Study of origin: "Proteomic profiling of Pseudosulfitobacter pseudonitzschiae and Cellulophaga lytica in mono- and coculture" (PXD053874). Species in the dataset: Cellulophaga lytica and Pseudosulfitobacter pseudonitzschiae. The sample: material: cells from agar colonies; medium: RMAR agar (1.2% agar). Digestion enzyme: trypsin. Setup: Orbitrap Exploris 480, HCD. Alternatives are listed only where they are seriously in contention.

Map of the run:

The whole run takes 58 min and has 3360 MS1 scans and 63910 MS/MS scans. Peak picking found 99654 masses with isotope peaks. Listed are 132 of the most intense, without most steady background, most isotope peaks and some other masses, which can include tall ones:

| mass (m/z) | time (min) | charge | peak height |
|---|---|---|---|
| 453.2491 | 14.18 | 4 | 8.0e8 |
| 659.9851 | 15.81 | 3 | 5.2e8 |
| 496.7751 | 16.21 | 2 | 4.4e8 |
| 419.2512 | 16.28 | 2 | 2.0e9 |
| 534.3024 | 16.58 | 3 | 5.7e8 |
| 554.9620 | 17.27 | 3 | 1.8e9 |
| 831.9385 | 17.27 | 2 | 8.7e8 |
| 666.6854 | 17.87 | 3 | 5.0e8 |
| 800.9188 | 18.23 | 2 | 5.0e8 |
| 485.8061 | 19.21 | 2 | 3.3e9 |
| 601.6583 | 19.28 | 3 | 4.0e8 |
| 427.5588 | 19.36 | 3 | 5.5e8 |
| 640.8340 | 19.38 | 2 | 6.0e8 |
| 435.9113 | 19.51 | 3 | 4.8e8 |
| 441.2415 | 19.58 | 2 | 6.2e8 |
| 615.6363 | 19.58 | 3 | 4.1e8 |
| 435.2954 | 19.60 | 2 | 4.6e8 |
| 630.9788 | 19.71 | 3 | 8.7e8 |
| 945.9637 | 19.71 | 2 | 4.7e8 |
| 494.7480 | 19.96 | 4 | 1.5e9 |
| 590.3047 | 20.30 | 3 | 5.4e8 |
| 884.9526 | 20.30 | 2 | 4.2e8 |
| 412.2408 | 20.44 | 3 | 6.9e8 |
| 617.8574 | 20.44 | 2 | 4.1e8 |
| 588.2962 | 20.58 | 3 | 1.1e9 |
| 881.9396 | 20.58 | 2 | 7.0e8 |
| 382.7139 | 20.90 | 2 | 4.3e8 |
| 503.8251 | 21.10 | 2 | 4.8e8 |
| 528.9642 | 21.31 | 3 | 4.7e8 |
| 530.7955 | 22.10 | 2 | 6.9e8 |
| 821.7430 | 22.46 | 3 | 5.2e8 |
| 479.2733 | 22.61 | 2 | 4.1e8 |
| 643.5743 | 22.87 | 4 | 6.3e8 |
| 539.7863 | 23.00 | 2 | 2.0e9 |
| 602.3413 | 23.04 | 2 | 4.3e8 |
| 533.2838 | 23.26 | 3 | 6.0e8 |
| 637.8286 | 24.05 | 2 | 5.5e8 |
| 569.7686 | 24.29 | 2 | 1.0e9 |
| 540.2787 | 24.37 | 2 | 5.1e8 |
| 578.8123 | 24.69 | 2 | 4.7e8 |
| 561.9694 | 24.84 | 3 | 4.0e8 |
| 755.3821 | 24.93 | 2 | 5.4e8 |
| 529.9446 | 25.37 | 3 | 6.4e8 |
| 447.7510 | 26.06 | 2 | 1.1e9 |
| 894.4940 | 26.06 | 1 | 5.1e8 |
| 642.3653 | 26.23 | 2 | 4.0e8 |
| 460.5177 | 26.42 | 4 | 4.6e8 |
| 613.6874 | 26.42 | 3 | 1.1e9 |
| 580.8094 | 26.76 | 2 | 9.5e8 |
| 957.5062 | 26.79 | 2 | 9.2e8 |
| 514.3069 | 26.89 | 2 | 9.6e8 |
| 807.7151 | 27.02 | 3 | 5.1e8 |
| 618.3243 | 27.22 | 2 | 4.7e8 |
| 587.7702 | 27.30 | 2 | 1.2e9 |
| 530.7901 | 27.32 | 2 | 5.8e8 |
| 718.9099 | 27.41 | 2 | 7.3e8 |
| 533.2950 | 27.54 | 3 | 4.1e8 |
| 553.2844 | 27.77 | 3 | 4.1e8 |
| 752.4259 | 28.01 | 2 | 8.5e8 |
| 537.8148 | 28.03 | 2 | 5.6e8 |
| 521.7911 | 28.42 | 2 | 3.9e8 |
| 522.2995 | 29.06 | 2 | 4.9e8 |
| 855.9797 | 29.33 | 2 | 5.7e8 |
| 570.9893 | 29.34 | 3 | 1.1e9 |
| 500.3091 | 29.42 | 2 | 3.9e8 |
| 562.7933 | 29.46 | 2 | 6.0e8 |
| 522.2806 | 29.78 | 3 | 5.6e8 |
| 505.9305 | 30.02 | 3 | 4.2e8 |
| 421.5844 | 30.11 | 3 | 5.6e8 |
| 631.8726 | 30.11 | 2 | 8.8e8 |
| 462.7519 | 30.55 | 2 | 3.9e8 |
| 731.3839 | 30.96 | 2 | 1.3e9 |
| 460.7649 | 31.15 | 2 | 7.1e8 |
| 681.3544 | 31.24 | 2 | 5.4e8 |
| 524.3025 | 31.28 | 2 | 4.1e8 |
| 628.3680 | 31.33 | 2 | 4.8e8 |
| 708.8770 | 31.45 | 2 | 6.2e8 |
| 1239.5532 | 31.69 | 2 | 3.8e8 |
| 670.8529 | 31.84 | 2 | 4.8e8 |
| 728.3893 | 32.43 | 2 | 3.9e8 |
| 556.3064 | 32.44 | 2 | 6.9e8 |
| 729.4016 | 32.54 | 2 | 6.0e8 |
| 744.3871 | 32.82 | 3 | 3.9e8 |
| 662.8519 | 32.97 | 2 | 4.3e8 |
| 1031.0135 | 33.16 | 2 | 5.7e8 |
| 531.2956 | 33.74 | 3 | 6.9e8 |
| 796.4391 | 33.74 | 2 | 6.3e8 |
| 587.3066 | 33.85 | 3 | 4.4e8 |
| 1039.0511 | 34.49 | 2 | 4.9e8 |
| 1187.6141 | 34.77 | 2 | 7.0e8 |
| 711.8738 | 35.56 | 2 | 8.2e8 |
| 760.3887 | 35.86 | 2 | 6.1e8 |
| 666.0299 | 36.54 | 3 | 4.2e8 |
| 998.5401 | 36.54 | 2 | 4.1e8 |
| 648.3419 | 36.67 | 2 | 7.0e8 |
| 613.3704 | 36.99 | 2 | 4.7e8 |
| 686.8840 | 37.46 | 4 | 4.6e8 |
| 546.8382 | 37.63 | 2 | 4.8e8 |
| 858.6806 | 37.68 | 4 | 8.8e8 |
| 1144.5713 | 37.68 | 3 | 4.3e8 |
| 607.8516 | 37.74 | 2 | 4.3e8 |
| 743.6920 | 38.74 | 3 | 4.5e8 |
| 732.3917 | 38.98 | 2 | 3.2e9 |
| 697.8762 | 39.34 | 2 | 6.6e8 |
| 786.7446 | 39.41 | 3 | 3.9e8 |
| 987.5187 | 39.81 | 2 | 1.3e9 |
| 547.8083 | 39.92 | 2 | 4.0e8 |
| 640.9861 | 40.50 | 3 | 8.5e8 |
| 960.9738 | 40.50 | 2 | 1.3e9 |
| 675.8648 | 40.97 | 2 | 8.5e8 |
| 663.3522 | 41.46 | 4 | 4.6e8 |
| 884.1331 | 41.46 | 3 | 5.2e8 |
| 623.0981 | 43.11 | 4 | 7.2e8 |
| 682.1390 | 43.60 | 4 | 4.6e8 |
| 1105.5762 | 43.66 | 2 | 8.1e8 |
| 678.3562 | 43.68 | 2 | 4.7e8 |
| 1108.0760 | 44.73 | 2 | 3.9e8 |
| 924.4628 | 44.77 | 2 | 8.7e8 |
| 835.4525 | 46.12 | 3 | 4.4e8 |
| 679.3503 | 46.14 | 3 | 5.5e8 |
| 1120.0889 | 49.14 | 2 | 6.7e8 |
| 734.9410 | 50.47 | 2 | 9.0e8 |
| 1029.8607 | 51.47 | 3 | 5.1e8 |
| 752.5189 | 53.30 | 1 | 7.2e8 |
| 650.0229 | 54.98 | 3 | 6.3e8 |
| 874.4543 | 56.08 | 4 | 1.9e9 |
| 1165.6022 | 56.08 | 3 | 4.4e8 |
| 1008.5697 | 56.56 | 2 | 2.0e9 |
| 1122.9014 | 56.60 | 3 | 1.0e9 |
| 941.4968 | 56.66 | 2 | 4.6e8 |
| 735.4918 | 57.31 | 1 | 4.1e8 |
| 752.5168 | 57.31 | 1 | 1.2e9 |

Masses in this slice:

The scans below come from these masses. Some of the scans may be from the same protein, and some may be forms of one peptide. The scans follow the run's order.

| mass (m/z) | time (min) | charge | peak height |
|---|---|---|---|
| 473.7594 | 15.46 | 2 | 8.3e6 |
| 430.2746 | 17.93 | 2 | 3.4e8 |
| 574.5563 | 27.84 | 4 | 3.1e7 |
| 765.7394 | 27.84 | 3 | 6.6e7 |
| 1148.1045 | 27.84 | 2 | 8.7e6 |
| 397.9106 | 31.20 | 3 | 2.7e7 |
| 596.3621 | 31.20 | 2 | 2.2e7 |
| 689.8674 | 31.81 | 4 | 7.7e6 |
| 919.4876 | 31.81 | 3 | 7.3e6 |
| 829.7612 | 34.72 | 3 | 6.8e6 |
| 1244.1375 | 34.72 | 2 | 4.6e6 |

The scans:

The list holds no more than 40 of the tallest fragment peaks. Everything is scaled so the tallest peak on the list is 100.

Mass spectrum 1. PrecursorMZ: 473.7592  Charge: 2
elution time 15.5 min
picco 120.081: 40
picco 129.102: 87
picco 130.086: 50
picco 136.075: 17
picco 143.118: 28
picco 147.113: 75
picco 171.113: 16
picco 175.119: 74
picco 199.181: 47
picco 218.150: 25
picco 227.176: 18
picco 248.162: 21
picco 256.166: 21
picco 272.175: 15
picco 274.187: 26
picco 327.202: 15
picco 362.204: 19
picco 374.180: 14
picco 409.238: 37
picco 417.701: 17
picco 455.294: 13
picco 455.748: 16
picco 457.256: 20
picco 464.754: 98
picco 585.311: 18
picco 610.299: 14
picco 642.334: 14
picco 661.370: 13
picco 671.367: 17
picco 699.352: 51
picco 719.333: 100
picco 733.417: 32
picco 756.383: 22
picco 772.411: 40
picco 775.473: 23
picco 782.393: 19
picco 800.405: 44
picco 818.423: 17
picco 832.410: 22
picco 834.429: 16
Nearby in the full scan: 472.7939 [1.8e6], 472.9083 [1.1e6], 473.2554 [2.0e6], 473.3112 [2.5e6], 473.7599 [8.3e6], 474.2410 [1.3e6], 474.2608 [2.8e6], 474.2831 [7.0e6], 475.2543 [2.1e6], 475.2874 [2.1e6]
Likeliest peptide: ERLWGGTK
Confidence: 0.99
Close rivals: none
Peak labels:
147.113,y1 +K
248.162,y2 +T
362.204,y4 +GG
661.370,y6 +LW
409.238,y7++ +R
585.311,b4
642.334,b5 +G
699.352,b6 +G
800.405,b7 +T
129.102,y1-H2O
130.086,y1-NH3
782.393,b7-H2O
671.367,a6
772.411,a7
464.754,precursor-H2O++

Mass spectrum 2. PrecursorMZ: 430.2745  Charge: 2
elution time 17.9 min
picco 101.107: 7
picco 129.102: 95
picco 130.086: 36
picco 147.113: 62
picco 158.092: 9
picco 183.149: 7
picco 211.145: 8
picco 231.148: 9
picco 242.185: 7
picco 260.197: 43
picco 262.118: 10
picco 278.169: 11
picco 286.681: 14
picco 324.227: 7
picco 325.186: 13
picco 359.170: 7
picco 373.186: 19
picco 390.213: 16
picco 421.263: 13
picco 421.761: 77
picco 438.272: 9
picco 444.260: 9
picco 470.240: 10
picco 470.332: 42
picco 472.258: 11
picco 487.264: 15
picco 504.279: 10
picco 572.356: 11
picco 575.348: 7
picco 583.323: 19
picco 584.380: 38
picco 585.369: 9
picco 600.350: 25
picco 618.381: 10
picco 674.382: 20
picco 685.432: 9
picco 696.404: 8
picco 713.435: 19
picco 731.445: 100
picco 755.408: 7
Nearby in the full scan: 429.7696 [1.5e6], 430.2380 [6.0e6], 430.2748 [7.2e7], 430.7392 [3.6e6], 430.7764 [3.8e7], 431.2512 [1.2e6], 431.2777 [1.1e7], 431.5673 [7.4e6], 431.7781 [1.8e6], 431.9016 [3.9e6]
Likeliest peptide: KFNPILK
Confidence: 0.99
Close rivals: none
Peak labels:
147.113,y1 +K
260.197,y2 +L
470.332,y4 +PI
584.380,y5 +N
731.445,y6 +F
390.213,b3 +KFN
487.264,b4 +P
600.350,b5 +I
713.435,b6 +L
129.102,y1-H2O
130.086,y1-NH3
242.185,y2-H2O
373.186,b3-NH3
470.240,b4-NH3
583.323,b5-NH3
696.404,b6-NH3
101.107,a1
572.356,a5
421.761,precursor-NH3++
183.149,int(PI-CO)
211.145,int(PI)
262.118,int(FN)
324.227,int(PIL)
325.186,int(NPI)
359.170,int(FNP)
438.272,int(NPIL)
472.258,int(FNPI)

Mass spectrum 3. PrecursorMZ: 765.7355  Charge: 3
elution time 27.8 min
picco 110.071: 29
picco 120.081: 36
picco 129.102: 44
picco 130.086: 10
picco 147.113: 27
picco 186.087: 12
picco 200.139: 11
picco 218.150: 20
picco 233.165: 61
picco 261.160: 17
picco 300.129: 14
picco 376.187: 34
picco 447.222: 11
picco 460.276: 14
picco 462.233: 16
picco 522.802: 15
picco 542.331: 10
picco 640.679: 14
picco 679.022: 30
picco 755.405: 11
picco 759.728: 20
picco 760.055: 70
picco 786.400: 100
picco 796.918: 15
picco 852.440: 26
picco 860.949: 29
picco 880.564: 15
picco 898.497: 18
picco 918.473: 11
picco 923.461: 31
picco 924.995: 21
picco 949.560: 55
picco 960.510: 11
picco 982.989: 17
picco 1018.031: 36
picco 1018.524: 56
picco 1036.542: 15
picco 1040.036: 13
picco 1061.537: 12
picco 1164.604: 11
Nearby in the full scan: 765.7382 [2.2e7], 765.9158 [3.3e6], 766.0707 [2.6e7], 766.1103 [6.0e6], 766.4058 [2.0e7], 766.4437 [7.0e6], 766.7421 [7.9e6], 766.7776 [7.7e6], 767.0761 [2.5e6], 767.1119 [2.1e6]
Likeliest peptide: FIDAKQDLSIQLHPNDELAK
Confidence: 0.90
Close rivals: none
Peak labels:
147.113,y1 +K
218.150,y2 +A
460.276,y4 +EL
786.400,y7 +PND
923.461,y8 +H
462.233,y8++
1036.542,y9 +L
1164.604,y10 +Q
796.918,y14++
924.995,y16++ +KQ
960.510,y17++ +A
640.679,y17+++
1018.031,y18++ +D
679.022,y18+++
261.160,b2 +FI
376.187,b3 +D
447.222,b4 +A
1018.524,b9
755.405,b13++
860.949,b15++ +PN
918.473,b16++ +D
982.989,b17++ +E
129.102,y1-H2O
130.086,y1-NH3
200.139,y2-H2O
852.440,b15-NH3++
233.165,a2
759.728,precursor-H2O+++
760.055,precursor-NH3+++
110.071,H immonium
120.081,F immonium

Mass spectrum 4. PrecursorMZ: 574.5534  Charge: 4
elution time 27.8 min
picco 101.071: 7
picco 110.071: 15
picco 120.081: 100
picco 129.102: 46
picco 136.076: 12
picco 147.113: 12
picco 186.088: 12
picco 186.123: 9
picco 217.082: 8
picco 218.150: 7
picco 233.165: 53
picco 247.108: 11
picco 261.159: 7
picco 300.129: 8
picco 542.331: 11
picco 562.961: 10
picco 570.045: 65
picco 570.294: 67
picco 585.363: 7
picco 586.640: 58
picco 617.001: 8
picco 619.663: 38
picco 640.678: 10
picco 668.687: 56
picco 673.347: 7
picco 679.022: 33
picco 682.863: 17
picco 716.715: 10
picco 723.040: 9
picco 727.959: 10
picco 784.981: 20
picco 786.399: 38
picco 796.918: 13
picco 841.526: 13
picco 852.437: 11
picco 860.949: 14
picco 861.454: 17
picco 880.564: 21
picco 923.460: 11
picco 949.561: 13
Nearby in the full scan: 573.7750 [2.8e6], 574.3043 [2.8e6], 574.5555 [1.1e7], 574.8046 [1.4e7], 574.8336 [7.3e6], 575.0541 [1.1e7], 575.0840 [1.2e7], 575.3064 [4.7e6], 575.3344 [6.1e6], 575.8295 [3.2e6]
The same neutral mass as scan 3, at another charge and at about the same time. Recurring here: that scan's b15++, y1, y2, y7, y8, y14++, y17+++ and y18+++.
Likeliest peptide: FIDAKQDLSIQLHPNDELAK
Confidence: 0.90
Close rivals: none
Peak labels:
147.113,y1 +K
218.150,y2 +A
786.399,y7
923.460,y8 +H
682.863,y12++
796.918,y14++ +DL
617.001,y16+++ +KQ
640.678,y17+++ +A
679.022,y18+++ +D
716.715,y19+++ +I
261.159,b2 +FI
860.949,b15++
129.102,y1-H2O
852.437,b15-NH3++
233.165,a2
570.294,precursor-NH3++++
101.071,Q immonium
110.071,H immonium
120.081,F immonium
861.454,b15++ M+1

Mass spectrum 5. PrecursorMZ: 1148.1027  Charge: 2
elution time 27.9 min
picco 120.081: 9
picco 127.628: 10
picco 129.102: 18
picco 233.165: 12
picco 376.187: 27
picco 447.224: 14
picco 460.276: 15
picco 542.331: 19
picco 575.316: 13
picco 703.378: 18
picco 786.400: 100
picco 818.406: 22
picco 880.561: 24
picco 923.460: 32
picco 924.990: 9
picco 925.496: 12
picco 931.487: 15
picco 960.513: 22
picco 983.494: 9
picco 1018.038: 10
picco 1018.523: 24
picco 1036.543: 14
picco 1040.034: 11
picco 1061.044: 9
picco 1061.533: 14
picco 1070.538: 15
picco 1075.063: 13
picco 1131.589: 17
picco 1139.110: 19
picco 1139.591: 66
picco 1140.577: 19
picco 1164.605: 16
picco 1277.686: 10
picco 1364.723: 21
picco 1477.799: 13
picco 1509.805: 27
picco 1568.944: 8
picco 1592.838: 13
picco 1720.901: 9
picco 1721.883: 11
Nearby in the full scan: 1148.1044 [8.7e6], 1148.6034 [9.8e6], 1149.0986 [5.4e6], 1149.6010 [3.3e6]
The same neutral mass as scan 3, in a different charge state and at about the same time. Recurring here: scan 3's y4, y7, y8, y9, y10, y16++, y17++ and y18++.
Likeliest peptide: FIDAKQDLSIQLHPNDELAK
Confidence: 0.99
Close rivals: none
Peak labels:
460.276,y4
786.400,y7 +PND
923.460,y8 +H
1036.543,y9 +L
1164.605,y10 +Q
1277.686,y11 +I
1364.723,y12 +S
1477.799,y13 +L
1592.838,y14 +D
924.990,y16++ +KQ
960.513,y17++ +A
1018.038,y18++ +D
376.187,b3 +FID
447.224,b4 +A
575.316,b5 +K
703.378,b6 +Q
818.406,b7 +D
931.487,b8 +L
1018.523,b9 +S
1509.805,b13
1720.901,b15 +PN
1075.063,b19++
129.102,y1-H2O
233.165,a2
1139.110,precursor-H2O++
1139.591,precursor-NH3++
120.081,F immonium
925.496,y16++ M+1

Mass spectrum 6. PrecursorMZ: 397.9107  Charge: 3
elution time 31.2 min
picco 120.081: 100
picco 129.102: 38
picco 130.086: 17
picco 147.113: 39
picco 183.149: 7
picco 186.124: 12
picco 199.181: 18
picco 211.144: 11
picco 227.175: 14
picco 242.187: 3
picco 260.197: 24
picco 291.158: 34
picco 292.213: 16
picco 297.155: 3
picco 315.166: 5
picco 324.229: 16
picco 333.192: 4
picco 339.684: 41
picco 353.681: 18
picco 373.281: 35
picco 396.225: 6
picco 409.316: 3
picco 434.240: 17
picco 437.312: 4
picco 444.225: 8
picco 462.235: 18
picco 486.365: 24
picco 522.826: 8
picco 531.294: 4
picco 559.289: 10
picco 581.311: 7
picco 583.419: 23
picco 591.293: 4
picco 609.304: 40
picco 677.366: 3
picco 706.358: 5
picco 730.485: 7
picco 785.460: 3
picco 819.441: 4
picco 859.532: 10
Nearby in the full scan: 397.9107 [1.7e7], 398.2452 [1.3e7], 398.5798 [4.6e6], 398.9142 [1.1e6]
Likeliest peptide: FGKEFPILIK
Confidence: 0.99
Close rivals: none
Peak labels:
147.113,y1 +K
260.197,y2 +I
373.281,y3 +L
486.365,y4 +I
583.419,y5 +P
292.213,y5++
730.485,y6 +F
859.532,y7 +E
522.826,y9++ +GK
333.192,b3 +FGK
462.235,b4 +E
609.304,b5 +F
706.358,b6 +P
353.681,b6++
819.441,b7 +I
129.102,y1-H2O
130.086,y1-NH3
242.187,y2-H2O
444.225,b4-H2O
591.293,b5-H2O
434.240,a4
581.311,a5
183.149,int(PI-CO)
186.124,int(GK)
199.181,int(IL-CO)
211.144,int(PI)
227.175,int(IL)
297.155,int(GKE-H2O)
315.166,int(GKE)
324.229,int(PIL)
437.312,int(PILI)
120.081,F immonium

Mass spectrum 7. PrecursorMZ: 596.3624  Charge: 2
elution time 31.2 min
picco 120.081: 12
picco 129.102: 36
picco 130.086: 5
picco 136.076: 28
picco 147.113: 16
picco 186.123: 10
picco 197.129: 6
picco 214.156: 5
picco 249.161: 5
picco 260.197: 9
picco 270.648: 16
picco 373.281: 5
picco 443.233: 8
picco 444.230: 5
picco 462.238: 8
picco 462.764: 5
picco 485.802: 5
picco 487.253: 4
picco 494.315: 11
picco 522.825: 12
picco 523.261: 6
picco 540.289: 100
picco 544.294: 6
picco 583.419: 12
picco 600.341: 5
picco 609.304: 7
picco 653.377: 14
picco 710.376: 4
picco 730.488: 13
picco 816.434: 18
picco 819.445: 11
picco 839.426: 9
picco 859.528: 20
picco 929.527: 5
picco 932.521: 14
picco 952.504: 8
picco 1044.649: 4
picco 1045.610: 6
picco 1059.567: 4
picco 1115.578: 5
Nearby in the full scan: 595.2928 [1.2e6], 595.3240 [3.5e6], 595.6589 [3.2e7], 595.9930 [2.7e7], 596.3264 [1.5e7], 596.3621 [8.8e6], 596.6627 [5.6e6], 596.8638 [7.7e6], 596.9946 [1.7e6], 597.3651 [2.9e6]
Same neutral mass as scan 6, at another charge and at about the same time. Recurring here: scan 6's b7, y1, y2, y3, y5, y6, y7 and y9++.
Likeliest peptide: FGKEFPILIK
Confidence: 0.99
Close rivals: none
Peak labels:
147.113,y1 +K
260.197,y2 +I
373.281,y3 +L
583.419,y5 +PI
730.488,y6 +F
859.528,y7 +E
494.315,y8++ +K
1044.649,y9 +G
522.825,y9++
462.238,b4
609.304,b5 +F
819.445,b7 +PI
932.521,b8 +L
1045.610,b9 +I
129.102,y1-H2O
130.086,y1-NH3
485.802,y8-NH3++
444.230,b4-H2O
487.253,int(EFPI)
120.081,F immonium
Likely interfering peptide: QLDEKLEIYIPNGPR (3+), giving y5 540.289, y6 653.377, y7 816.434, y8 929.527

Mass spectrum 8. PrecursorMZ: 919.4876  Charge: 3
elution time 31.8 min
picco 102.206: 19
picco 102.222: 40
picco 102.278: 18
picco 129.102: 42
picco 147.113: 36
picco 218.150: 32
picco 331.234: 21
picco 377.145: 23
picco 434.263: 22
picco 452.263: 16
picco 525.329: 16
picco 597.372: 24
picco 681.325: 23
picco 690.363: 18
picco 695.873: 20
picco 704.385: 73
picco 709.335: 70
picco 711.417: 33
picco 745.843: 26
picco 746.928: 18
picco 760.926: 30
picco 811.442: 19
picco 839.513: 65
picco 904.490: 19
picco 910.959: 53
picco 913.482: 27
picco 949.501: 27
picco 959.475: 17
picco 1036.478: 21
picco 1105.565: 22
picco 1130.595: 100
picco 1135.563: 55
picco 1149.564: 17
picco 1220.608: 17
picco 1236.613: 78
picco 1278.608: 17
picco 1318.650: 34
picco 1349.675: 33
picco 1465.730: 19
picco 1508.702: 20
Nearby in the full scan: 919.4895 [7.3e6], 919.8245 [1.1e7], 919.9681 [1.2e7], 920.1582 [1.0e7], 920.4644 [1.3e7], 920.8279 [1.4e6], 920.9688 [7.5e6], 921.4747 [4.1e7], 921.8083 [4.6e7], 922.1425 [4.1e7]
Likeliest peptide: LRDVLNKPIENDITGESWELSTVK
Confidence: 0.99
Close rivals: none
Peak labels:
147.113,y1 +K
434.263,y4 +STV
949.501,y8
1135.563,y10 +GE
1236.613,y11 +T
910.959,y16++
959.475,y17++ +P
597.372,b5
711.417,b6 +N
839.513,b7 +K
525.329,b9++ +PI
704.385,b12++ +END
760.926,b13++ +I
811.442,b14++ +T
904.490,b16++ +GE
1105.565,b19++ +SWE
129.102,y1-H2O
695.873,b12-NH3++
913.482,precursor-H2O+++

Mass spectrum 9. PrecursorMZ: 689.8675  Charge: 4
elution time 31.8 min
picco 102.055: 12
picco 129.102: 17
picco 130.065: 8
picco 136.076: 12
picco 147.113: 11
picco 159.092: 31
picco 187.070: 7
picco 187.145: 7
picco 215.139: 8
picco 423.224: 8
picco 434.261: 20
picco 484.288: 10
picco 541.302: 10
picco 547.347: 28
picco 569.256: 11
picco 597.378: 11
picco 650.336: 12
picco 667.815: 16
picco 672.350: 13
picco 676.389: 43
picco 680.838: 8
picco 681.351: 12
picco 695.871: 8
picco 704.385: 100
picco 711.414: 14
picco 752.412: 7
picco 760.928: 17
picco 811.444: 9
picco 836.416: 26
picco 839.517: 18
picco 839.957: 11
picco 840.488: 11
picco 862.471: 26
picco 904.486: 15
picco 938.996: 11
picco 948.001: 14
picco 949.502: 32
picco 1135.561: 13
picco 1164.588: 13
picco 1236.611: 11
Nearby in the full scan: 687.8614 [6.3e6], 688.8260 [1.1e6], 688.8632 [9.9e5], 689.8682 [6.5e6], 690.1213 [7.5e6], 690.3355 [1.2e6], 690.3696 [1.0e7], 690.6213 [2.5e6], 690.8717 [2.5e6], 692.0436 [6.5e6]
The same neutral mass as scan 8, at another charge and at about the same time. The peaks in common include that scan's b13++, b14++, b16++, y1, y4, y8, y10 and y11.
Likeliest peptide: LRDVLNKPIENDITGESWELSTVK
Confidence: 0.99
Close rivals: none
Peak labels:
147.113,y1 +K
434.261,y4 +STV
547.347,y5 +L
676.389,y6 +E
862.471,y7 +W
949.502,y8 +S
1135.561,y10 +GE
1236.611,y11 +T
484.288,b4
597.378,b5 +L
711.414,b6 +N
839.517,b7 +K
704.385,b12++
760.928,b13++ +I
811.444,b14++ +T
541.302,b14+++
839.957,b15++ +G
904.486,b16++ +E
948.001,b17++ +S
129.102,y1-H2O
423.224,y7-NH3++
695.871,b12-NH3++
752.412,b13-NH3++
938.996,b17-H2O++
187.070,int(GE)
187.145,int(IT-CO)
215.139,int(IT)
569.256,int(PIEND)
102.055,E immonium
159.092,W immonium

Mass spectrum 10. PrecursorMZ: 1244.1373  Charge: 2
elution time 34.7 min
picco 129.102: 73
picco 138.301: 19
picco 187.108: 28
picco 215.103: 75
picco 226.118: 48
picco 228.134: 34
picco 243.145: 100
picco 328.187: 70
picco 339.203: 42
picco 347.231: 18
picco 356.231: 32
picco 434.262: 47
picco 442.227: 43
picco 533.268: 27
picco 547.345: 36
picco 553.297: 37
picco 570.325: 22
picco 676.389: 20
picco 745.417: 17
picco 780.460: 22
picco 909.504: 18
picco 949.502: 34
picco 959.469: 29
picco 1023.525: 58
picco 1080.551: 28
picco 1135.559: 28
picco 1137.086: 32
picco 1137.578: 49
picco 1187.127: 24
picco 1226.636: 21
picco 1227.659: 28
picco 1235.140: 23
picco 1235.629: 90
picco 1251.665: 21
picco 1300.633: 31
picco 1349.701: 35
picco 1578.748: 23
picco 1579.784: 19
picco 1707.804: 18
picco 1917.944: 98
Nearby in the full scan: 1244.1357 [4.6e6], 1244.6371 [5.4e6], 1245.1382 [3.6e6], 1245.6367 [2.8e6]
Relative to scan 9, this peptide measures about 269.18 Da lighter. Recurring here: scan 9's y4, y5, y6, y8 and y10. Shifted by that mass: scan 9's b4 to 215.103 (b2 here), b6 to 442.227 (b4 here), b7 to 570.325 (b5 here).
Likeliest peptide: DVLNKPIENDITGESWELSTVK
Confidence: 0.99
Close rivals: none
Peak labels:
347.231,y3 +TVK
434.262,y4 +S
547.345,y5 +L
676.389,y6 +E
949.502,y8 +SW
1135.559,y10 +GE
1349.701,y12 +IT
1578.748,y14 +ND
1707.804,y15 +E
1917.944,y17 +PI
959.469,y17++
1023.525,y18++ +K
1080.551,y19++ +N
1137.086,y20++ +L
215.103,b2 +DV
328.187,b3 +L
442.227,b4 +N
570.325,b5 +K
780.460,b7 +PI
909.504,b8 +E
1251.665,b11 +NDI
129.102,y1-H2O
553.297,b5-NH3
187.108,a2
1235.140,precursor-H2O++
1235.629,precursor-NH3++
228.134,int(LN)
243.145,int(NK)
356.231,int(LNK)

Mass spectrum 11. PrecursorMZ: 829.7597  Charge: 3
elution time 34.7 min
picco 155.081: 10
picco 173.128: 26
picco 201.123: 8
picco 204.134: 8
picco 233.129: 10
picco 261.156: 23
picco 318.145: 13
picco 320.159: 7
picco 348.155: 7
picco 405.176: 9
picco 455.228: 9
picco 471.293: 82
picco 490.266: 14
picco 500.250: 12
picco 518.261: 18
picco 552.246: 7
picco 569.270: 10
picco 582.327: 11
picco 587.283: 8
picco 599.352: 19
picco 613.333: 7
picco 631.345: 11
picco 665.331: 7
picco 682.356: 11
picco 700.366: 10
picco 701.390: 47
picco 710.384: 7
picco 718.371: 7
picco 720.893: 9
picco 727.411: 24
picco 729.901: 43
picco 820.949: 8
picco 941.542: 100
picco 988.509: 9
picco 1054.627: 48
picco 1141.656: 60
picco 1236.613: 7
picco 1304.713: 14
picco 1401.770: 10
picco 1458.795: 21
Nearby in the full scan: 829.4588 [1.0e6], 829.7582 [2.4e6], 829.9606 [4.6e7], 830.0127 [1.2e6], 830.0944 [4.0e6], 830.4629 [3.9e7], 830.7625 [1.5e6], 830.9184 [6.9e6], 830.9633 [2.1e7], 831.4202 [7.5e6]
Likeliest peptide: DVLNKPIENDITGESWELSTVK
Confidence: 0.60
Close rivals: anything else (confidence 0.40)
Peak labels:
1236.613,y11
Likely interfering peptide: SIGPYSLITQQPLGGK (2+), giving b2 201.123, y2 204.134, y3 261.156, y5 471.293, b5 518.261, y6 599.352, y7 727.411, y9 941.542, y10 1054.627, y11 1141.656, y12 1304.713, y13 1401.770, y14 1458.795

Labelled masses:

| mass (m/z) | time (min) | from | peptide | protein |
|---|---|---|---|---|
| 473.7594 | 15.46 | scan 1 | ERLWGGTK | Phosphohexomutase (F0RA17) |
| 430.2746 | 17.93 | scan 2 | KFNPILK | Phosphohexomutase (F0RA17) |
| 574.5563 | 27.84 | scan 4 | FIDAKQDLSIQLHPNDELAK | Phosphohexomutase (F0RA17) |
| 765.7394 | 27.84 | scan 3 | FIDAKQDLSIQLHPNDELAK | Phosphohexomutase (F0RA17) |
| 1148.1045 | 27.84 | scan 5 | FIDAKQDLSIQLHPNDELAK | Phosphohexomutase (F0RA17) |
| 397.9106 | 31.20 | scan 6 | FGKEFPILIK | Phosphohexomutase (F0RA17) |
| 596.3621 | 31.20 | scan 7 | FGKEFPILIK | Phosphohexomutase (F0RA17) |
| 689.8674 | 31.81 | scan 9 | LRDVLNKPIENDITGESWELSTVK | Phosphohexomutase (F0RA17) |
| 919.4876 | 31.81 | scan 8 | LRDVLNKPIENDITGESWELSTVK | Phosphohexomutase (F0RA17) |
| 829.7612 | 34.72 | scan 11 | DVLNKPIENDITGESWELSTVK (uncertain) | Phosphohexomutase (F0RA17), if the peptide is right |
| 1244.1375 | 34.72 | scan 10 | DVLNKPIENDITGESWELSTVK | Phosphohexomutase (F0RA17) |

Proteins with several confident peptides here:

- Scans 1, 2, 3, 4, 5, 6, 7, 8, 9 and 10: 6 peptides of Phosphohexomutase (Celly_0511, F0RA17). These scans cover residues 5-43 and 79-108 of its 320 residues. Scan 11 may belong here too.